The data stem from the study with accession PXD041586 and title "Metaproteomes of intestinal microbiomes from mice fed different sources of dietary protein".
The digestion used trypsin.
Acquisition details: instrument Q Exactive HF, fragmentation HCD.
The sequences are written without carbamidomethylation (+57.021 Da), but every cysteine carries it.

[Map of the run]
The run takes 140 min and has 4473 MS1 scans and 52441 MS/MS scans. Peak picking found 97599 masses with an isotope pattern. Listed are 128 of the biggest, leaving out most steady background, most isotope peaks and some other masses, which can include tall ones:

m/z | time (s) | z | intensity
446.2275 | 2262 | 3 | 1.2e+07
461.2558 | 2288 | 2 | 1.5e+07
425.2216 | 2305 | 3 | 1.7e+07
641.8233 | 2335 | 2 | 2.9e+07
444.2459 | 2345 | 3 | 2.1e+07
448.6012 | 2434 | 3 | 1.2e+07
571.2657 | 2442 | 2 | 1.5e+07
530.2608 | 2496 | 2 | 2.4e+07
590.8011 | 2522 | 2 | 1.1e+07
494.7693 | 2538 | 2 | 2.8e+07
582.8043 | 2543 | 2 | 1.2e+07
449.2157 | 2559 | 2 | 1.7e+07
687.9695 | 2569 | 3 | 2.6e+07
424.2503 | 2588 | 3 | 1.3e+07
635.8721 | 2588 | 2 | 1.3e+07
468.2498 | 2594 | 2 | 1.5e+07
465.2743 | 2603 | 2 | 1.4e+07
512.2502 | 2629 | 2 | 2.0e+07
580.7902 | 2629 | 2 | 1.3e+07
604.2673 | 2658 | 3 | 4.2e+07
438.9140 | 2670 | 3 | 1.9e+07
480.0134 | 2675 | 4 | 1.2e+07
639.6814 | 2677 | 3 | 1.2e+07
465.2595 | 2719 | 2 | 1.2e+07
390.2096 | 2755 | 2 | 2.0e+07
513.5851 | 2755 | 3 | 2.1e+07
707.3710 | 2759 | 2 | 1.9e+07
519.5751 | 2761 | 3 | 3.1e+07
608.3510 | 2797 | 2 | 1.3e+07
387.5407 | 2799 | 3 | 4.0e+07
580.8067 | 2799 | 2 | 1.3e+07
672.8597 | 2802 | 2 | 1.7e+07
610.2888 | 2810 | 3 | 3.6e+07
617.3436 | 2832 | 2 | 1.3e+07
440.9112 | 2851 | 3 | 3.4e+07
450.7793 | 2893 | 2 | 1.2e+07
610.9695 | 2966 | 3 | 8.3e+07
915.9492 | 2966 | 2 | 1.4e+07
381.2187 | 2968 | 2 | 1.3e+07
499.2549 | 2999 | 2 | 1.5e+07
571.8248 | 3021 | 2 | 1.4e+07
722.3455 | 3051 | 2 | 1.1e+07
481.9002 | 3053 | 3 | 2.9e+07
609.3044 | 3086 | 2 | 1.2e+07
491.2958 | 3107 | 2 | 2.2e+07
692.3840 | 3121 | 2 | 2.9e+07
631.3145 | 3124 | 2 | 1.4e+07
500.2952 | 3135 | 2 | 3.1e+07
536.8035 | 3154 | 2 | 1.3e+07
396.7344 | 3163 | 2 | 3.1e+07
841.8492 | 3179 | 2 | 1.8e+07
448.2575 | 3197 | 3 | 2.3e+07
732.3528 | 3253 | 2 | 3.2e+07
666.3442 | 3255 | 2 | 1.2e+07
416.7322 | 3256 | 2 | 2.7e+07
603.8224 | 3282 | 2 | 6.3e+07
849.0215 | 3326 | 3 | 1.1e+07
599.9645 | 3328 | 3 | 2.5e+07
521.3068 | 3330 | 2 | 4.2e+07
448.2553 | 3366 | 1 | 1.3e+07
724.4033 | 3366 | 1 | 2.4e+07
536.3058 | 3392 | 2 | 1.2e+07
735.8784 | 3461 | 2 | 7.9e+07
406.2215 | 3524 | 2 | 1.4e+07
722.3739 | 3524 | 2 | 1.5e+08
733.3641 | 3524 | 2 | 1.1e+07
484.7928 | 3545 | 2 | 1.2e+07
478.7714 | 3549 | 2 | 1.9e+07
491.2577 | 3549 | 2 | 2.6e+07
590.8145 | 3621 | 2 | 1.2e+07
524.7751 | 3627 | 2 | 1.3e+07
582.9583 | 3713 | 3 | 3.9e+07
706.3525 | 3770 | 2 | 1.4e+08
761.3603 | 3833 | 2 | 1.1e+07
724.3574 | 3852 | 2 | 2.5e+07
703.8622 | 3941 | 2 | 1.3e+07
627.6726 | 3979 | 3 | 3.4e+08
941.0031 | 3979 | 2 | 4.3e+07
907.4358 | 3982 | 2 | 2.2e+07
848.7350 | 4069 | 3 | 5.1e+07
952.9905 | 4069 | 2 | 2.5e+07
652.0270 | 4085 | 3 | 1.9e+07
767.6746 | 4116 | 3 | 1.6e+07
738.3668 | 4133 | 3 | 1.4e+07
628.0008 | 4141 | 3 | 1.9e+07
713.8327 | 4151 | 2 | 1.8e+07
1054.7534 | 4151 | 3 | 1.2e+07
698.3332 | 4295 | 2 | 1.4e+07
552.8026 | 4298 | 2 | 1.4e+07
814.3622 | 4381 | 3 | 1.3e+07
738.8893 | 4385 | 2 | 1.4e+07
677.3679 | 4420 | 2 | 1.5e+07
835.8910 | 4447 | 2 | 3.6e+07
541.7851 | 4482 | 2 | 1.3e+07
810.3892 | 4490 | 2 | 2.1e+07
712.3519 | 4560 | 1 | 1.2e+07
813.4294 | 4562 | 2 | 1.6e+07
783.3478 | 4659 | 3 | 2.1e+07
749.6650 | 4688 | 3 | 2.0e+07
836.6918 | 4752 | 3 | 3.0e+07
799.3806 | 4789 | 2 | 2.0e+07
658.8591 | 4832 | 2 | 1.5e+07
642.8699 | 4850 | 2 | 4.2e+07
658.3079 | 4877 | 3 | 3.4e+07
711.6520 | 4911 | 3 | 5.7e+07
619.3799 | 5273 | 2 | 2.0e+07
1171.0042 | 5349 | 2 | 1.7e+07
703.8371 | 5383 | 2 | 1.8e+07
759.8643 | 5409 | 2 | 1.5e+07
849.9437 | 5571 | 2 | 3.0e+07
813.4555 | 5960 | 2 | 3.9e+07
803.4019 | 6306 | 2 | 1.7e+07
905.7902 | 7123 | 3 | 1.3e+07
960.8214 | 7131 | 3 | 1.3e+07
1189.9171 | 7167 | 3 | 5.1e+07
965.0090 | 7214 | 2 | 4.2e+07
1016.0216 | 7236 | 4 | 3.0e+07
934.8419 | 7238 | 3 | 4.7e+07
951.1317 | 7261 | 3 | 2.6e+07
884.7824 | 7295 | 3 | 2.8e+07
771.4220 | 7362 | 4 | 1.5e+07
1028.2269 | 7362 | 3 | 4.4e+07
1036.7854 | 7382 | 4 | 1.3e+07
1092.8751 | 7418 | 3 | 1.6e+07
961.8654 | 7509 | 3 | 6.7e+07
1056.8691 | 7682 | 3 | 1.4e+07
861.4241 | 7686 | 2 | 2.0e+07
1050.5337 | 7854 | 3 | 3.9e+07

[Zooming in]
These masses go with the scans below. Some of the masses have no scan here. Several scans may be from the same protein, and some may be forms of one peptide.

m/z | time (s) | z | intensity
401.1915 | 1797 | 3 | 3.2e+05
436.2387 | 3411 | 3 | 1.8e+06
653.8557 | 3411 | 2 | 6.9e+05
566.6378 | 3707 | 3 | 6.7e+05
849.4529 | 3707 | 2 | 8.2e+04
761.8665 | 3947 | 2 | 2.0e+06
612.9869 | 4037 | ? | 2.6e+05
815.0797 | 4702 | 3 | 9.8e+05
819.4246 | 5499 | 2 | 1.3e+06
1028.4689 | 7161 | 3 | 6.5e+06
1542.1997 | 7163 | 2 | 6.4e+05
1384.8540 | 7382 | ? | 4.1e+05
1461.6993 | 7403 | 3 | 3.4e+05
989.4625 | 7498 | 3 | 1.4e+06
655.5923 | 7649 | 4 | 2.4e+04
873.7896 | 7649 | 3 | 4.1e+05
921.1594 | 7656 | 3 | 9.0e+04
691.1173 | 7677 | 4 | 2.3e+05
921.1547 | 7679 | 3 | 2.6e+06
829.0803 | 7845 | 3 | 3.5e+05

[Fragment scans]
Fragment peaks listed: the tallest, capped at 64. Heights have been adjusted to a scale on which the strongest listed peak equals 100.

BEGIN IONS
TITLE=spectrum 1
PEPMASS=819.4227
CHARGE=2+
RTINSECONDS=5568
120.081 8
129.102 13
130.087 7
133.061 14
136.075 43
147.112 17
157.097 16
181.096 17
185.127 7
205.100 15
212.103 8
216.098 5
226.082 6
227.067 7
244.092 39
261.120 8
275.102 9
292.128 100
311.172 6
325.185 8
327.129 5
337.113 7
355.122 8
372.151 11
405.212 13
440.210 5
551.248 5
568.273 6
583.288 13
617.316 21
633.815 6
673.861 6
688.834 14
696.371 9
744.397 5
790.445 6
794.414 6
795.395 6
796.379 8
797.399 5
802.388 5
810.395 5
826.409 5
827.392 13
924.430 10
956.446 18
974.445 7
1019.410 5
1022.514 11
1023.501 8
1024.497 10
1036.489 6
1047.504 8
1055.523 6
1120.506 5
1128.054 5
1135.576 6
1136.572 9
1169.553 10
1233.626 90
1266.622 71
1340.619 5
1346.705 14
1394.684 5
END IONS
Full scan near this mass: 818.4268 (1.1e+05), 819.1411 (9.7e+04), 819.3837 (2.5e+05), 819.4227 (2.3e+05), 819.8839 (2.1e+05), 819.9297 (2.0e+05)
Candidate sequences: {"YQIPNDLQCVFIK": 0.99}
From: Kallikrein 1-related peptidase b27 (Klk1b27, Q9JM71, Mus musculus)
Peak assignments:
147.112 y1 +K
794.414 y6
1136.572 y9 +NDL
1233.626 y10 +P
617.316 y10^2+
1346.705 y11 +I
673.861 y11^2+
292.128 b2 +YQ
405.212 b3 +I
129.102 y1-H2O
130.087 y1-NH3
275.102 b2-NH3
826.409 b7-H2O
827.392 b7-NH3
212.103 PN internal
325.185 IPN internal
327.129 PND internal
440.210 IPND internal
568.273 PNDLQ internal
120.081 Imm-F
136.075 Imm-Y

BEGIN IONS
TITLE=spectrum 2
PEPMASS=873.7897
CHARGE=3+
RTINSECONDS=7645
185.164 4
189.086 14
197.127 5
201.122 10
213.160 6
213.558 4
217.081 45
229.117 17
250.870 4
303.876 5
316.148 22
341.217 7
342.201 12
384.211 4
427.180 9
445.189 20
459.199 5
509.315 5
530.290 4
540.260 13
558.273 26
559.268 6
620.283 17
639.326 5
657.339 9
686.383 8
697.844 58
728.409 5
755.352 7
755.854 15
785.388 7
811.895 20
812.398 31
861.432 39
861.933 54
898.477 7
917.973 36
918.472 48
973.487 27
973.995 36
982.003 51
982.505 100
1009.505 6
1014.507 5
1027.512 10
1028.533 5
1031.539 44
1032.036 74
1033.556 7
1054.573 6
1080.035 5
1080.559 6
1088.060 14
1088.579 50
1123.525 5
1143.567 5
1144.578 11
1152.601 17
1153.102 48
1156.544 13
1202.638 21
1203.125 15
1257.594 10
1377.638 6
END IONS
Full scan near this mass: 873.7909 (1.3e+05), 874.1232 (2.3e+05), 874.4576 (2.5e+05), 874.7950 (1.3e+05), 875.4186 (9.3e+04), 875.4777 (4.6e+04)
Candidate sequences: {"SEVELVQLVIDGVNYLIDCERR": 0.99}
From: Creatine kinase U-type, mitochondrial (Ckmt1, P30275, Mus musculus)
Peak assignments:
620.283 y4
697.844 y11^2+
755.352 y12^2+ +D
811.895 y13^2+ +I
861.432 y14^2+ +V
917.973 y15^2+ +L
982.003 y16^2+ +Q
1031.539 y17^2+ +V
1088.060 y18^2+ +L
1152.601 y19^2+ +E
217.081 b2 +SE
316.148 b3 +V
445.189 b4 +E
558.273 b5 +L
657.339 b6 +V
785.388 b7 +Q
898.477 b8 +L
1377.638 y11-NH3
973.487 y16-NH3^2+
427.180 b4-H2O
540.260 b5-H2O
639.326 b6-H2O
189.086 a2
185.164 LV-CO internal
201.122 EV-CO internal
213.160 LV internal
229.117 EV internal
341.217 LVQ internal
342.201 VEL internal
812.398 y13^2+ 13C
861.933 y14^2+ 13C
918.472 y15^2+ 13C
973.995 y16-NH3^2+ 13C
982.505 y16^2+ 13C
1032.036 y17^2+ 13C

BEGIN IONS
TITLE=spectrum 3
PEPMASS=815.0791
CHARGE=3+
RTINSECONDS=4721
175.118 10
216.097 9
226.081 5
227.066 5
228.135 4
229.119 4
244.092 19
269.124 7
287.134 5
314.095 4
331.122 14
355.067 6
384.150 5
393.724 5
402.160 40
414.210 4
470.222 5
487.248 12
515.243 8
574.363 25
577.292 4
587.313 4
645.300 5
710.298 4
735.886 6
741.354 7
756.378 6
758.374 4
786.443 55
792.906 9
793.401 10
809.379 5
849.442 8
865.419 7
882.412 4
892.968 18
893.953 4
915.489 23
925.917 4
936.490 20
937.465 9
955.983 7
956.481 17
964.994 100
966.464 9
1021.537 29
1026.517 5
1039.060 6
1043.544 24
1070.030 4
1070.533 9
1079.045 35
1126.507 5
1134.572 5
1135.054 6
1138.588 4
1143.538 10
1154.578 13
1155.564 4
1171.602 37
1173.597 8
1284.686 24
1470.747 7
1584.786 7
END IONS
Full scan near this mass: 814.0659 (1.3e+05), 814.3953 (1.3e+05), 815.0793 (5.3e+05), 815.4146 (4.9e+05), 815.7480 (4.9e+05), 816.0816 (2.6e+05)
Candidate sequences: {"ASQDIGSSLNWLQQEPDGTIKR": 0.99}
From: Immunoglobulin kappa chain variable 9-120 (Igkv9-120, P01639, Mus musculus)
Peak assignments:
175.118 y1 +R
574.363 y5
786.443 y7 +PD
393.724 y7^2+
915.489 y8 +E
1043.544 y9 +Q
1171.602 y10 +Q
1284.686 y11 +L
735.886 y12^2+ +W
792.906 y13^2+ +N
849.442 y14^2+ +L
892.968 y15^2+ +S
964.994 y17^2+ +GS
1021.537 y18^2+ +I
1079.045 y19^2+ +D
287.134 b3 +ASQ
402.160 b4 +D
515.243 b5 +I
1135.054 b21^2+
1026.517 y9-NH3
1154.578 y10-NH3
955.983 y17-H2O^2+
956.481 y17-NH3^2+
1070.533 y19-NH3^2+
1134.572 y20-NH3^2+
269.124 b3-H2O
384.150 b4-H2O
487.248 a5
216.097 SQ internal
228.135 LN internal
229.119 DI internal
244.092 QD internal
331.122 SQD internal
414.210 LNW internal
793.401 y13^2+ 13C

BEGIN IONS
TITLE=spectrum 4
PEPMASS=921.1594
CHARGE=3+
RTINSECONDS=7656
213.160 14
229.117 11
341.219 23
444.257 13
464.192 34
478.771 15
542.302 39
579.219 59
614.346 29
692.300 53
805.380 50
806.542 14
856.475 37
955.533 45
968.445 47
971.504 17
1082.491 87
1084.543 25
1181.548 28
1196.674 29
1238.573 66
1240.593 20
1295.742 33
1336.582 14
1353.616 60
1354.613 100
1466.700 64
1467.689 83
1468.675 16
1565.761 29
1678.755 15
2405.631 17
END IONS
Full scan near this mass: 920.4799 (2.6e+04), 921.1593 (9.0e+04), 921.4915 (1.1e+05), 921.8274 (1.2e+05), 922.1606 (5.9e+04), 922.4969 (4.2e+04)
Candidate sequences: {"LGKSEVELVQLVIDGVNYLIDCER": 0.90}
From: Creatine kinase U-type, mitochondrial (Ckmt1, P30275, Mus musculus)
Peak assignments:
464.192 y3 +CER
579.219 y4 +D
692.300 y5 +I
805.380 y6 +L
968.445 y7 +Y
1082.491 y8 +N
1181.548 y9 +V
1238.573 y10 +G
1353.616 y11 +D
1466.700 y12 +I
1565.761 y13 +V
614.346 b6
856.475 b8 +EL
955.533 b9 +V
542.302 b10^2+ +Q
1196.674 b11 +L
1295.742 b12 +V
1336.582 y11-NH3
213.160 LV internal
229.117 EV internal
341.219 LVQ internal

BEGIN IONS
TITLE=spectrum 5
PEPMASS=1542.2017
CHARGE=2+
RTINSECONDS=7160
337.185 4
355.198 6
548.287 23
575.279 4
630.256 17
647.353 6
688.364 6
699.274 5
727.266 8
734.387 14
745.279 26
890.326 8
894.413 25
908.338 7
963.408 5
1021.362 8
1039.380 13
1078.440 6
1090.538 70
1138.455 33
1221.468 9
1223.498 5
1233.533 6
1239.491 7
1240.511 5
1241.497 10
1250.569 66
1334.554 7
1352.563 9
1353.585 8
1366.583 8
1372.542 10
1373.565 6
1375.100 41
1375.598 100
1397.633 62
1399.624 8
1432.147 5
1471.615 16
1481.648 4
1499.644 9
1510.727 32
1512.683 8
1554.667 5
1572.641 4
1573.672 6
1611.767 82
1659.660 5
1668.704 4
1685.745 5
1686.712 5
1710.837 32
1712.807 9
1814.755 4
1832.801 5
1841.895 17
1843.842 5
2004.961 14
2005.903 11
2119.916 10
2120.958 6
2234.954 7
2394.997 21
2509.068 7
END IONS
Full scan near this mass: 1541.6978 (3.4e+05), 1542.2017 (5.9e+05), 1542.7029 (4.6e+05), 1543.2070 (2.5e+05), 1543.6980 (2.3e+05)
Candidate sequences: {"YGIPGSICDDYMVTLFCPVCSVCQLK with an M+1 precursor": 0.99}
From: Placenta-specific gene 8 protein (Plac8, Q9JI48, Mus musculus)
Peak assignments:
548.287 y4
647.353 y5 +V
734.387 y6 +S
894.413 y7 +C
1090.538 y9 +PV
1250.569 y10 +C
1397.633 y11 +F
1510.727 y12 +L
1611.767 y13 +T
1710.837 y14 +V
1841.895 y15 +M
2004.961 y16 +Y
2234.954 y18 +DD
2394.997 y19 +C
1375.100 y23^2+
575.279 b6
688.364 b7 +I
963.408 b9 +CD
1078.440 b10 +D
1241.497 b11 +Y
1372.542 b12 +M
1471.615 b13 +V
1572.641 b14 +T
1685.745 b15 +L
1832.801 b16 +F
1233.533 y10-NH3
1366.583 y23-NH3^2+
1223.498 b11-H2O
1554.667 b14-H2O
355.198 IPGS internal
630.256 PGSICD internal
1375.598 y23^2+ 13C

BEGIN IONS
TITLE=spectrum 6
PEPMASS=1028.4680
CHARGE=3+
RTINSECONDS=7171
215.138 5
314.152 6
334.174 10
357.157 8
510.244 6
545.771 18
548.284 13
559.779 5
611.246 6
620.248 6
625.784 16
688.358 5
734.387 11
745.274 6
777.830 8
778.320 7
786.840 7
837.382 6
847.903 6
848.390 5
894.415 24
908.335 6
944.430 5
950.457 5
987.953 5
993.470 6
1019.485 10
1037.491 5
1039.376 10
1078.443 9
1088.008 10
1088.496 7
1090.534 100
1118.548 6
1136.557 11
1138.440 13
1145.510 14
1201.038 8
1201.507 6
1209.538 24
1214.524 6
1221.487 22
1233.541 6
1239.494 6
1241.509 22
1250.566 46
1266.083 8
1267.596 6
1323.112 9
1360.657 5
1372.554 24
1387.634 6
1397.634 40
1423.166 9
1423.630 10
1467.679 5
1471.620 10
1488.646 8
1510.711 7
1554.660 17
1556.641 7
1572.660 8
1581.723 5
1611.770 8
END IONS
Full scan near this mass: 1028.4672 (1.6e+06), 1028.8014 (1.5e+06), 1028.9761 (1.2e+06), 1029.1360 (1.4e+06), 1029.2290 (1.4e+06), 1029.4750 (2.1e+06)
Candidate sequences: {"YGIPGSICDDYMVTLFCPVCSVCQLK with an M+1 precursor": 0.99}
From: Placenta-specific gene 8 protein (Plac8, Q9JI48, Mus musculus)
Peak assignments:
548.284 y4
734.387 y6 +SV
894.415 y7 +C
993.470 y8 +V
1090.534 y9 +P
545.771 y9^2+
1250.566 y10 +C
625.784 y10^2+
1397.634 y11 +F
1510.711 y12 +L
1611.770 y13 +T
334.174 b3 +YGI
688.358 b7
848.390 b8 +C
1078.443 b10 +DD
1241.509 b11 +Y
1372.554 b12 +M
1471.620 b13 +V
1572.660 b14 +T
1233.541 y10-NH3
1554.660 b14-H2O
215.138 TL internal
357.157 CPV internal

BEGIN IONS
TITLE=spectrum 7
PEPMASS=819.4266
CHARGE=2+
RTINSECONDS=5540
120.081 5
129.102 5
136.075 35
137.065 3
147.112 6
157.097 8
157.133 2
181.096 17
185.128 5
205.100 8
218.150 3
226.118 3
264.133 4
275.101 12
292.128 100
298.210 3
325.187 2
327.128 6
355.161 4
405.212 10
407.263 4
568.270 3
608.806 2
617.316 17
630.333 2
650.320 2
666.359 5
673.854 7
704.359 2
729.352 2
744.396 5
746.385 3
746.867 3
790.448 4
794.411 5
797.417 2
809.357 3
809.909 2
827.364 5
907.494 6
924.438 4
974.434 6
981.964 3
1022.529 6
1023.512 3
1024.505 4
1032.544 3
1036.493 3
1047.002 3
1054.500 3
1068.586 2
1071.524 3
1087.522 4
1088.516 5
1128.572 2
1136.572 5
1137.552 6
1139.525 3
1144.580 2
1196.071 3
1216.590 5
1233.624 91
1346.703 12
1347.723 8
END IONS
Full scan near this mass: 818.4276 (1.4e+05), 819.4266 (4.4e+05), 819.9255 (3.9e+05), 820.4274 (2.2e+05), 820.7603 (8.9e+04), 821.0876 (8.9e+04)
The same precursor as scan 1 and at about the same time. Recurring here: scan 1's b3, y1, y6, y9, y10, y10^2+, y11 and y11^2+.
Candidate sequences: {"YQIPNDLQCVFIK": 0.90}
From: Kallikrein 1-related peptidase b27 (Klk1b27, Q9JM71, Mus musculus)
Peak assignments:
147.112 y1 +K
407.263 y3 +FI
666.359 y5 +CV
794.411 y6 +Q
907.494 y7 +L
1022.529 y8 +D
1136.572 y9 +N
1233.624 y10 +P
617.316 y10^2+
1346.703 y11 +I
673.854 y11^2+
292.128 b2 +YQ
405.212 b3 +I
129.102 y1-H2O
1216.590 y10-NH3
608.806 y10-NH3^2+
275.101 b2-NH3
264.133 a2
325.187 IPN internal
327.128 PND internal
568.270 PNDLQ internal
120.081 Imm-F
136.075 Imm-Y

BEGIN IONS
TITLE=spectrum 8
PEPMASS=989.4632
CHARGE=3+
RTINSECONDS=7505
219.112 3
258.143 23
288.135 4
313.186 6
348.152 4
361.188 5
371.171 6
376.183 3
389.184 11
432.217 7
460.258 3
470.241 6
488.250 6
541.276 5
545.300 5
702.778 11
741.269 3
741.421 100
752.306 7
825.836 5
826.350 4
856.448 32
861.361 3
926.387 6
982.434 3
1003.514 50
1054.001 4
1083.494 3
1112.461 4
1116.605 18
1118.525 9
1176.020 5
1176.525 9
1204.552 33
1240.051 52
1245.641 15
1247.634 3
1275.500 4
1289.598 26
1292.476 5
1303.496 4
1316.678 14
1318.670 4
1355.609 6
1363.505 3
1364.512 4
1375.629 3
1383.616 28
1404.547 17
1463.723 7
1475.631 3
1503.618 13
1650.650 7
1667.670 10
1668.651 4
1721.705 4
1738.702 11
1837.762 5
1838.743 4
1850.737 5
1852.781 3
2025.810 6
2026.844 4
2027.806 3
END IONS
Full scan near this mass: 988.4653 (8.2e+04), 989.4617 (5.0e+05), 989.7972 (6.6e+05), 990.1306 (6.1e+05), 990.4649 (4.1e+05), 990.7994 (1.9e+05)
Candidate sequences: {"TVGMVAGDEETYEVFAELFDPVIQER plus a sodium ion in place of a proton (+21.982 Da), site not determined": 0.90}
From: Creatine kinase U-type, mitochondrial (Ckmt1, P30275, Mus musculus)
Peak assignments:
432.217 y3 +QER
545.300 y4 +I
741.421 y6 +PV
856.448 y7 +D
1003.514 y8 +F
1116.605 y9 +L
1245.641 y10 +E
1316.678 y11 +A
1463.723 y12 +F
1054.001 y17^2+
1118.525 y18^2+ +E
1176.020 y19^2+ +D
1204.552 y20^2+ +G
1240.051 y21^2+ +A
1289.598 y22^2+ +V
1383.616 y24^2+ +GM
258.143 b3 +TVG
389.184 b4 +M
488.250 b5 +V
1112.461 b11
1275.500 b12 +Y
1404.547 b13 +E
1503.618 b14 +V
1721.705 b16 +FA
1850.737 b17 +E
371.171 b4-H2O
470.241 b5-H2O
541.276 b6-H2O
361.188 a4
460.258 a5
1475.631 a14
219.112 FA internal
288.135 VGM internal
348.152 FAE internal
376.183 EVF internal
1176.525 y19^2+ 13C

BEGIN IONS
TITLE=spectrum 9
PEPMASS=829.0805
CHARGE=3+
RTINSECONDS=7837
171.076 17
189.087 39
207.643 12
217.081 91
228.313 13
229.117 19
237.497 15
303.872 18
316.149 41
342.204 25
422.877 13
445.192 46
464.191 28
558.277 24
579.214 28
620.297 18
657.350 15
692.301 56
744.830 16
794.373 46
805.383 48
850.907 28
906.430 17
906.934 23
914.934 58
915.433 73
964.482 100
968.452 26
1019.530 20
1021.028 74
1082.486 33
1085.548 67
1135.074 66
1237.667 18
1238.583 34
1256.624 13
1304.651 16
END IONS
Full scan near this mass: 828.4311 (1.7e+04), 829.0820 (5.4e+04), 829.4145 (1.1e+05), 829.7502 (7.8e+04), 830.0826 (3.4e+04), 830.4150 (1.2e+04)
Against scan 2, the neutral mass is about 134.13 Da lighter. Recurring here: that scan's b2, b3, b4, b5 and b6. Moved by the same mass, divided by the ion's charge: scan 2's y13^2+ to 744.830 (y12^2+ here), y14^2+ to 794.373 (y13^2+ here), y15^2+ to 850.907 (y14^2+ here), y16^2+ to 914.934 (y15^2+ here), y17^2+ to 964.482 (y16^2+ here).
Candidate sequences: {"SEVELVQLVIDGVNYLIDCER with a sodium ion in place of a proton (+21.982 Da) (unlocalised)": 0.90}
From: Creatine kinase U-type, mitochondrial (Ckmt1, P30275, Mus musculus)
Peak assignments:
464.191 y3 +CER
579.214 y4 +D
692.301 y5 +I
805.383 y6 +L
968.452 y7 +Y
1082.486 y8 +N
1238.583 y10 +GV
744.830 y12^2+ +ID(+21.98)
794.373 y13^2+ +V
850.907 y14^2+ +L
914.934 y15^2+ +Q
964.482 y16^2+ +V
1021.028 y17^2+ +L
1085.548 y18^2+ +E
1135.074 y19^2+ +V
217.081 b2 +SE
316.149 b3 +V
445.192 b4 +E
558.277 b5 +L
657.350 b6 +V
1304.651 b12
906.430 y15-NH3^2+
189.087 a2
229.117 EV internal
906.934 y15-NH3^2+ 13C
915.433 y15^2+ 13C

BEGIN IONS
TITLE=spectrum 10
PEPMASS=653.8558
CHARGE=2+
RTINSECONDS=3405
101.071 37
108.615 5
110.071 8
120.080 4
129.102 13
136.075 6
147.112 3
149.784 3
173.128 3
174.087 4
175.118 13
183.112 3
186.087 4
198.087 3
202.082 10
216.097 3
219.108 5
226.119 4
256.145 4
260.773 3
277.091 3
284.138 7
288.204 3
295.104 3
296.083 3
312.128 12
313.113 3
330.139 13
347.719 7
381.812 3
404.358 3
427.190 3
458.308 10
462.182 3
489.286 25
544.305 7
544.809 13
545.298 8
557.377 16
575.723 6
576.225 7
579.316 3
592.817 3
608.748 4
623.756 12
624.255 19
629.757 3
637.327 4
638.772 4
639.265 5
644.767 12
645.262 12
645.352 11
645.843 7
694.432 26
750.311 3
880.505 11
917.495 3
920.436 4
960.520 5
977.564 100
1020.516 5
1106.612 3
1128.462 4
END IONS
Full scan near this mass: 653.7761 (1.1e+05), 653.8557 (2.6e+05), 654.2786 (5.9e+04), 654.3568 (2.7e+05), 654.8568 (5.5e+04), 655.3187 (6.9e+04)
Candidate sequences: {"NSQPWHVAVLR": 0.99}
From: Kallikrein 1-related peptidase b27 (Klk1b27, Q9JM71, Mus musculus)
Peak assignments:
175.118 y1 +R
288.204 y2 +L
458.308 y4 +AV
557.377 y5 +V
694.432 y6 +H
347.719 y6^2+
880.505 y7 +W
977.564 y8 +P
489.286 y8^2+
202.082 b2 +NS
330.139 b3 +Q
427.190 b4 +P
920.436 b8
544.809 y9-NH3^2+
312.128 b3-H2O
313.113 b3-NH3
174.087 a2
198.087 SQ-H2O internal
216.097 SQ internal
226.119 QP internal
256.145 PW-CO internal
284.138 PW internal
101.071 Imm-Q
110.071 Imm-H

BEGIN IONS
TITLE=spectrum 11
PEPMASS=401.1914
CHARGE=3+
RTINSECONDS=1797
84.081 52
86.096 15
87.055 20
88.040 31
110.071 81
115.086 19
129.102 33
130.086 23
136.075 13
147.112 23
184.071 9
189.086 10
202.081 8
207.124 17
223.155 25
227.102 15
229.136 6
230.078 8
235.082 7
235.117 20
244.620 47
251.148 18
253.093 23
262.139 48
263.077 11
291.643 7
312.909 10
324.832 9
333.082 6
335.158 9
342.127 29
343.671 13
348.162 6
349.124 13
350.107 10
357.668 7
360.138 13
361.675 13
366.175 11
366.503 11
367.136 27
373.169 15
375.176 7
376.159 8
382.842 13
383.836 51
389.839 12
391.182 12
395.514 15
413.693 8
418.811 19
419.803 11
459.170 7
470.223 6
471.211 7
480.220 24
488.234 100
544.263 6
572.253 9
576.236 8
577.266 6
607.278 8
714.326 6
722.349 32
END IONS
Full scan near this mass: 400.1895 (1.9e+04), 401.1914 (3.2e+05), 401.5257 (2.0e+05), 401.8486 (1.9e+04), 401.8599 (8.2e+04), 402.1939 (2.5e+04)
Candidate sequences: {"NDHIPHPEDK": 0.99}
From: Kallikrein 1-related peptidase b27 (Klk1b27, Q9JM71, Mus musculus)
Peak assignments:
147.112 y1 +K
262.139 y2 +D
391.182 y3 +E
488.234 y4 +P
244.620 y4^2+
722.349 y6 +PH
361.675 y6^2+
324.832 y8^3+ +HI
544.263 y9^2+ +D
230.078 b2 +ND
367.136 b3 +H
184.071 b3^2+
480.220 b4 +I
577.266 b5 +P
714.326 b6 +H
357.668 b6^2+
129.102 y1-H2O
130.086 y1-NH3
373.169 y3-H2O
470.223 y4-H2O
471.211 y4-NH3
607.278 y5-H2O
349.124 b3-H2O
350.107 b3-NH3
87.055 a1
202.081 a2
395.514 parent-NH3^3+
207.124 PH-CO internal
223.155 HI-CO internal
227.102 PE internal
235.117 PH internal
251.148 HI internal
253.093 DH internal
342.127 PED internal
366.175 DHI internal
576.236 PHPED internal
84.081 Imm-K-NH3
86.096 Imm-L/I
88.040 Imm-D
110.071 Imm-H

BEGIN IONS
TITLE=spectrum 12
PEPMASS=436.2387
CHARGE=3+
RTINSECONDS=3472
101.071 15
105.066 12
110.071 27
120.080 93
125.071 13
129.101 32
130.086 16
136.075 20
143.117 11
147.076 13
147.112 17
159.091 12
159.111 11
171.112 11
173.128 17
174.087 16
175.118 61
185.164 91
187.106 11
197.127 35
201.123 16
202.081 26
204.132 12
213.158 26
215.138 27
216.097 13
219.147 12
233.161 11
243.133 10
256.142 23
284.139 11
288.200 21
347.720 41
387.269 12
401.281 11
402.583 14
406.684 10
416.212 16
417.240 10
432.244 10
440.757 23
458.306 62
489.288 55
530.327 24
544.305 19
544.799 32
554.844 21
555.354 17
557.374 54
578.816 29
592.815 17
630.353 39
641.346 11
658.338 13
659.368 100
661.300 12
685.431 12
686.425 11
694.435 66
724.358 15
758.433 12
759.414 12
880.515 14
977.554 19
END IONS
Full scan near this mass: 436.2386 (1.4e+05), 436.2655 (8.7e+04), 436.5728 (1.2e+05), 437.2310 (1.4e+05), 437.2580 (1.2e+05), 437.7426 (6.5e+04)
Same neutral mass as scan 10, in a different charge state. Shared peaks include scan 10's y2, y4, y5, y6, y6^2+, y7, y8 and y8^2+.
Candidate sequences: {"NSQPWHVAVLR": 0.99}
From: Kallikrein 1-related peptidase b27 (Klk1b27, Q9JM71, Mus musculus)
Peak assignments:
175.118 y1 +R
288.200 y2 +L
387.269 y3 +V
458.306 y4 +A
557.374 y5 +V
694.435 y6 +H
347.720 y6^2+
880.515 y7 +W
440.757 y7^2+
977.554 y8 +P
489.288 y8^2+
202.081 b2 +NS
432.244 y7-NH3^2+
544.799 y9-NH3^2+
174.087 a2
101.071 Imm-Q
110.071 Imm-H
159.091 Imm-W

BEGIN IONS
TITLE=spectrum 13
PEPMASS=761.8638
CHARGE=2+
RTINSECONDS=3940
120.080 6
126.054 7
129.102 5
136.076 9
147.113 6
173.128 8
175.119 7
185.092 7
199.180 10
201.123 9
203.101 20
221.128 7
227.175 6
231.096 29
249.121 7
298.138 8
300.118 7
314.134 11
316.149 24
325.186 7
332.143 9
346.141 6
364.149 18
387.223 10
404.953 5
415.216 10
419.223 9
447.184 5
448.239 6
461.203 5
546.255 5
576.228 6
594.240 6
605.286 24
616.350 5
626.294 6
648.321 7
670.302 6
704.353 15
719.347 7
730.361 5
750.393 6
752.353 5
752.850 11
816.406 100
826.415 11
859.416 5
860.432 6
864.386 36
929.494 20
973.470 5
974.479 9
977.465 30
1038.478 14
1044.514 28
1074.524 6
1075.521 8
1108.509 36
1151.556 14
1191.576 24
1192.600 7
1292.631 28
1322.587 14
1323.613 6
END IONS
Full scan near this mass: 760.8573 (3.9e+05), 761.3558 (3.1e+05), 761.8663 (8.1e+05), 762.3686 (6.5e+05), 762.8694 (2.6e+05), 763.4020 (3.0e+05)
Candidate sequences: {"VTDVMLCVGETGGGK": 0.99}
From: Kallikrein 1-related peptidase b27 (Klk1b27, Q9JM71, Mus musculus)
Peak assignments:
147.113 y1 +K
419.223 y5
605.286 y7 +GE
704.353 y8 +V
864.386 y9 +C
977.465 y10 +L
1108.509 y11 +M
1322.587 y13 +DV
201.123 b2 +VT
316.149 b3 +D
415.216 b4 +V
546.255 b5 +M
129.102 y1-H2O
298.138 b3-H2O
173.128 a2
387.223 a4
752.850 parent-H2O^2+
346.141 DVM internal

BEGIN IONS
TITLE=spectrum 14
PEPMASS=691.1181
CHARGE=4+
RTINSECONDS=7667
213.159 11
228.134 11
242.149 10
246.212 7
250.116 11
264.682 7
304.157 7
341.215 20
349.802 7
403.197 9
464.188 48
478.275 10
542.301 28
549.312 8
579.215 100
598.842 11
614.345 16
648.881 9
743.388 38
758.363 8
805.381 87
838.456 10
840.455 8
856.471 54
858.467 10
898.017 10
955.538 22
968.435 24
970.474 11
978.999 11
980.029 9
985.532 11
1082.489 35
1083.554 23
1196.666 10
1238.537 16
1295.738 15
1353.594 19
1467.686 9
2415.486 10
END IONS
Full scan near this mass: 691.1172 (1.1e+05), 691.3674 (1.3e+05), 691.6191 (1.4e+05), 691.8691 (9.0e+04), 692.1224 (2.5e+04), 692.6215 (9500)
The same neutral mass as scan 4, at another charge and at about the same time. Recurring here: scan 4's b11, b12, y3, y4, y6, y7, y8 and y11.
Candidate sequences: {"LGKSEVELVQLVIDGVNYLIDCER": 0.99}
From: Creatine kinase U-type, mitochondrial (Ckmt1, P30275, Mus musculus)
Peak assignments:
304.157 y2 +ER
464.188 y3 +C
579.215 y4 +D
805.381 y6 +LI
403.197 y6^2+
968.435 y7 +Y
1082.489 y8 +N
1353.594 y11 +DGV
614.345 b6
743.388 b7 +E
856.471 b8 +L
955.538 b9 +V
478.275 b9^2+
542.301 b10^2+ +Q
1196.666 b11 +L
598.842 b11^2+
1295.738 b12 +V
838.456 b8-H2O
213.159 LV internal
228.134 VQ internal
242.149 QL internal
341.215 LVQ internal

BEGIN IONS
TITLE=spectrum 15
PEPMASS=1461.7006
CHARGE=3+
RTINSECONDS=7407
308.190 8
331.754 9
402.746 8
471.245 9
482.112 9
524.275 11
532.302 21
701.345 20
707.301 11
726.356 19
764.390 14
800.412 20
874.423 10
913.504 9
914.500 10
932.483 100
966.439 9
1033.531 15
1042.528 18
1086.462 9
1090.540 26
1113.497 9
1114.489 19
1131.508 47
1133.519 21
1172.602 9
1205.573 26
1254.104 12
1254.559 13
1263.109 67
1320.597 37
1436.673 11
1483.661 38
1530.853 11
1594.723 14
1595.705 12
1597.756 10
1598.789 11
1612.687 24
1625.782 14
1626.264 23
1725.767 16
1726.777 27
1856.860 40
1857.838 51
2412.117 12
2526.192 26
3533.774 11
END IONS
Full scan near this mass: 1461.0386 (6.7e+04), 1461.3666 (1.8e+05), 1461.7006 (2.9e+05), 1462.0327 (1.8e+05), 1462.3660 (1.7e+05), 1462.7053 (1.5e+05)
Candidate sequences: no confident match

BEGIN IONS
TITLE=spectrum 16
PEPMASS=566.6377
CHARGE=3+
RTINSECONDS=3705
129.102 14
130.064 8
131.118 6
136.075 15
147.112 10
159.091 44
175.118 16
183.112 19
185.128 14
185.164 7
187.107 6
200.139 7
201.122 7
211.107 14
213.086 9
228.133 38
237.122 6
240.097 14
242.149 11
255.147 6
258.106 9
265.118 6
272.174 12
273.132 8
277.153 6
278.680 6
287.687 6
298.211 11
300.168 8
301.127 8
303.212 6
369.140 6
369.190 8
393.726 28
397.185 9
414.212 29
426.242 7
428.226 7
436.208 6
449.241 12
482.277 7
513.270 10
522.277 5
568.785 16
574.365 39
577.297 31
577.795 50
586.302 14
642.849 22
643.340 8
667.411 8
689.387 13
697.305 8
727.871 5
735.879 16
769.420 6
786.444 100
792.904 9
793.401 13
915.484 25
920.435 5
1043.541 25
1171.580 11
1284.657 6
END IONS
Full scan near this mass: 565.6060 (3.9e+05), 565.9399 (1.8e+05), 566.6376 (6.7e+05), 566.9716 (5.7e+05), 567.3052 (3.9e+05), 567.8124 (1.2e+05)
Against scan 3, this peptide measures about 745.32 Da lighter. The peaks in common include scan 3's y1, y5, y7, y7^2+, y8, y9, y12^2+ and y13^2+.
Candidate sequences: {"LNWLQQEPDGTIKR": 0.99}
From: Immunoglobulin kappa chain variable 9-120 (Igkv9-120, P01639, Mus musculus)
Peak assignments:
175.118 y1 +R
303.212 y2 +K
574.365 y5 +GTI
287.687 y5^2+
689.387 y6 +D
786.444 y7 +P
393.726 y7^2+
915.484 y8 +E
1043.541 y9 +Q
522.277 y9^2+
586.302 y10^2+ +Q
642.849 y11^2+ +L
735.879 y12^2+ +W
792.904 y13^2+ +N
228.133 b2 +LN
414.212 b3 +W
278.680 y5-H2O^2+
769.420 y7-NH3
449.241 y8-H2O^2+
513.270 y9-H2O^2+
577.297 y10-H2O^2+
577.795 y10-NH3^2+
211.107 b2-NH3
397.185 b3-NH3
200.139 a2
213.086 PD internal
240.097 QE-H2O internal
242.149 LQ internal
258.106 QE internal
272.174 WL-CO internal
273.132 NW-CO internal
300.168 WL internal
301.127 NW internal
428.226 WLQ internal
159.091 Imm-W
793.401 y13^2+ 13C

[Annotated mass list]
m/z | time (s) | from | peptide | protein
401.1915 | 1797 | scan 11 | NDHIPHPEDK | Klk1b27
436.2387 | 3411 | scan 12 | NSQPWHVAVLR | Klk1b27
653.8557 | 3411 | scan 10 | NSQPWHVAVLR | Klk1b27
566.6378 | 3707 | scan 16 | LNWLQQEPDGTIKR | Igkv9-120
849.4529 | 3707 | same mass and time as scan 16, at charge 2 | LNWLQQEPDGTIKR | Igkv9-120
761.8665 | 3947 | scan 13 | VTDVMLCVGETGGGK | Klk1b27
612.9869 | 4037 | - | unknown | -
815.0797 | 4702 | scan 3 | ASQDIGSSLNWLQQEPDGTIKR | Igkv9-120
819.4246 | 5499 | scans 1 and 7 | YQIPNDLQCVFIK | Klk1b27
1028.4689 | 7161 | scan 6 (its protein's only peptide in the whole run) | YGIPGSICDDYMVTLFCPVCSVCQLK with an M+1 precursor | Plac8 (rests on one peptide)
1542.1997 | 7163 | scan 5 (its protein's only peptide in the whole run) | YGIPGSICDDYMVTLFCPVCSVCQLK with an M+1 precursor | Plac8 (rests on one peptide)
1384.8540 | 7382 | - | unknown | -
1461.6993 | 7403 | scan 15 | unknown | -
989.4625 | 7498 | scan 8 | TVGMVAGDEETYEVFAELFDPVIQER, carrying a sodium ion in place of a proton (+21.982 Da) at an undetermined site | Ckmt1
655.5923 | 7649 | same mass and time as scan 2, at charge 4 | SEVELVQLVIDGVNYLIDCERR | Ckmt1
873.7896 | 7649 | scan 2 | SEVELVQLVIDGVNYLIDCERR | Ckmt1
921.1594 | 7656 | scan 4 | LGKSEVELVQLVIDGVNYLIDCER | Ckmt1
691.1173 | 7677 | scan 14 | LGKSEVELVQLVIDGVNYLIDCER | Ckmt1
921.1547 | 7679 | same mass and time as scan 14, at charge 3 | LGKSEVELVQLVIDGVNYLIDCER | Ckmt1
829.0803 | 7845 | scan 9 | SEVELVQLVIDGVNYLIDCER and a sodium ion in place of a proton (+21.982 Da), position not fixed by the fragments | Ckmt1

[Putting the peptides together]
- Scans 1, 7, 10, 11, 12 and 13: 4 peptides of Kallikrein 1-related peptidase b27 (Klk1b27, Q9JM71, Mus musculus). These scans cover residues 34-44, 110-119, 167-179 and 194-208 of its 263 residues.
- Scans 2, 4, 8, 9 and 14: 4 peptides of Creatine kinase U-type, mitochondrial (Ckmt1, P30275, Mus musculus). These scans cover residues 105-130 and 376-400 of its 418 residues.
- Scans 3 and 16: 2 peptides of Immunoglobulin kappa chain variable 9-120 (Igkv9-120, P01639, Mus musculus). These scans cover residues 47-68 of its 130 residues.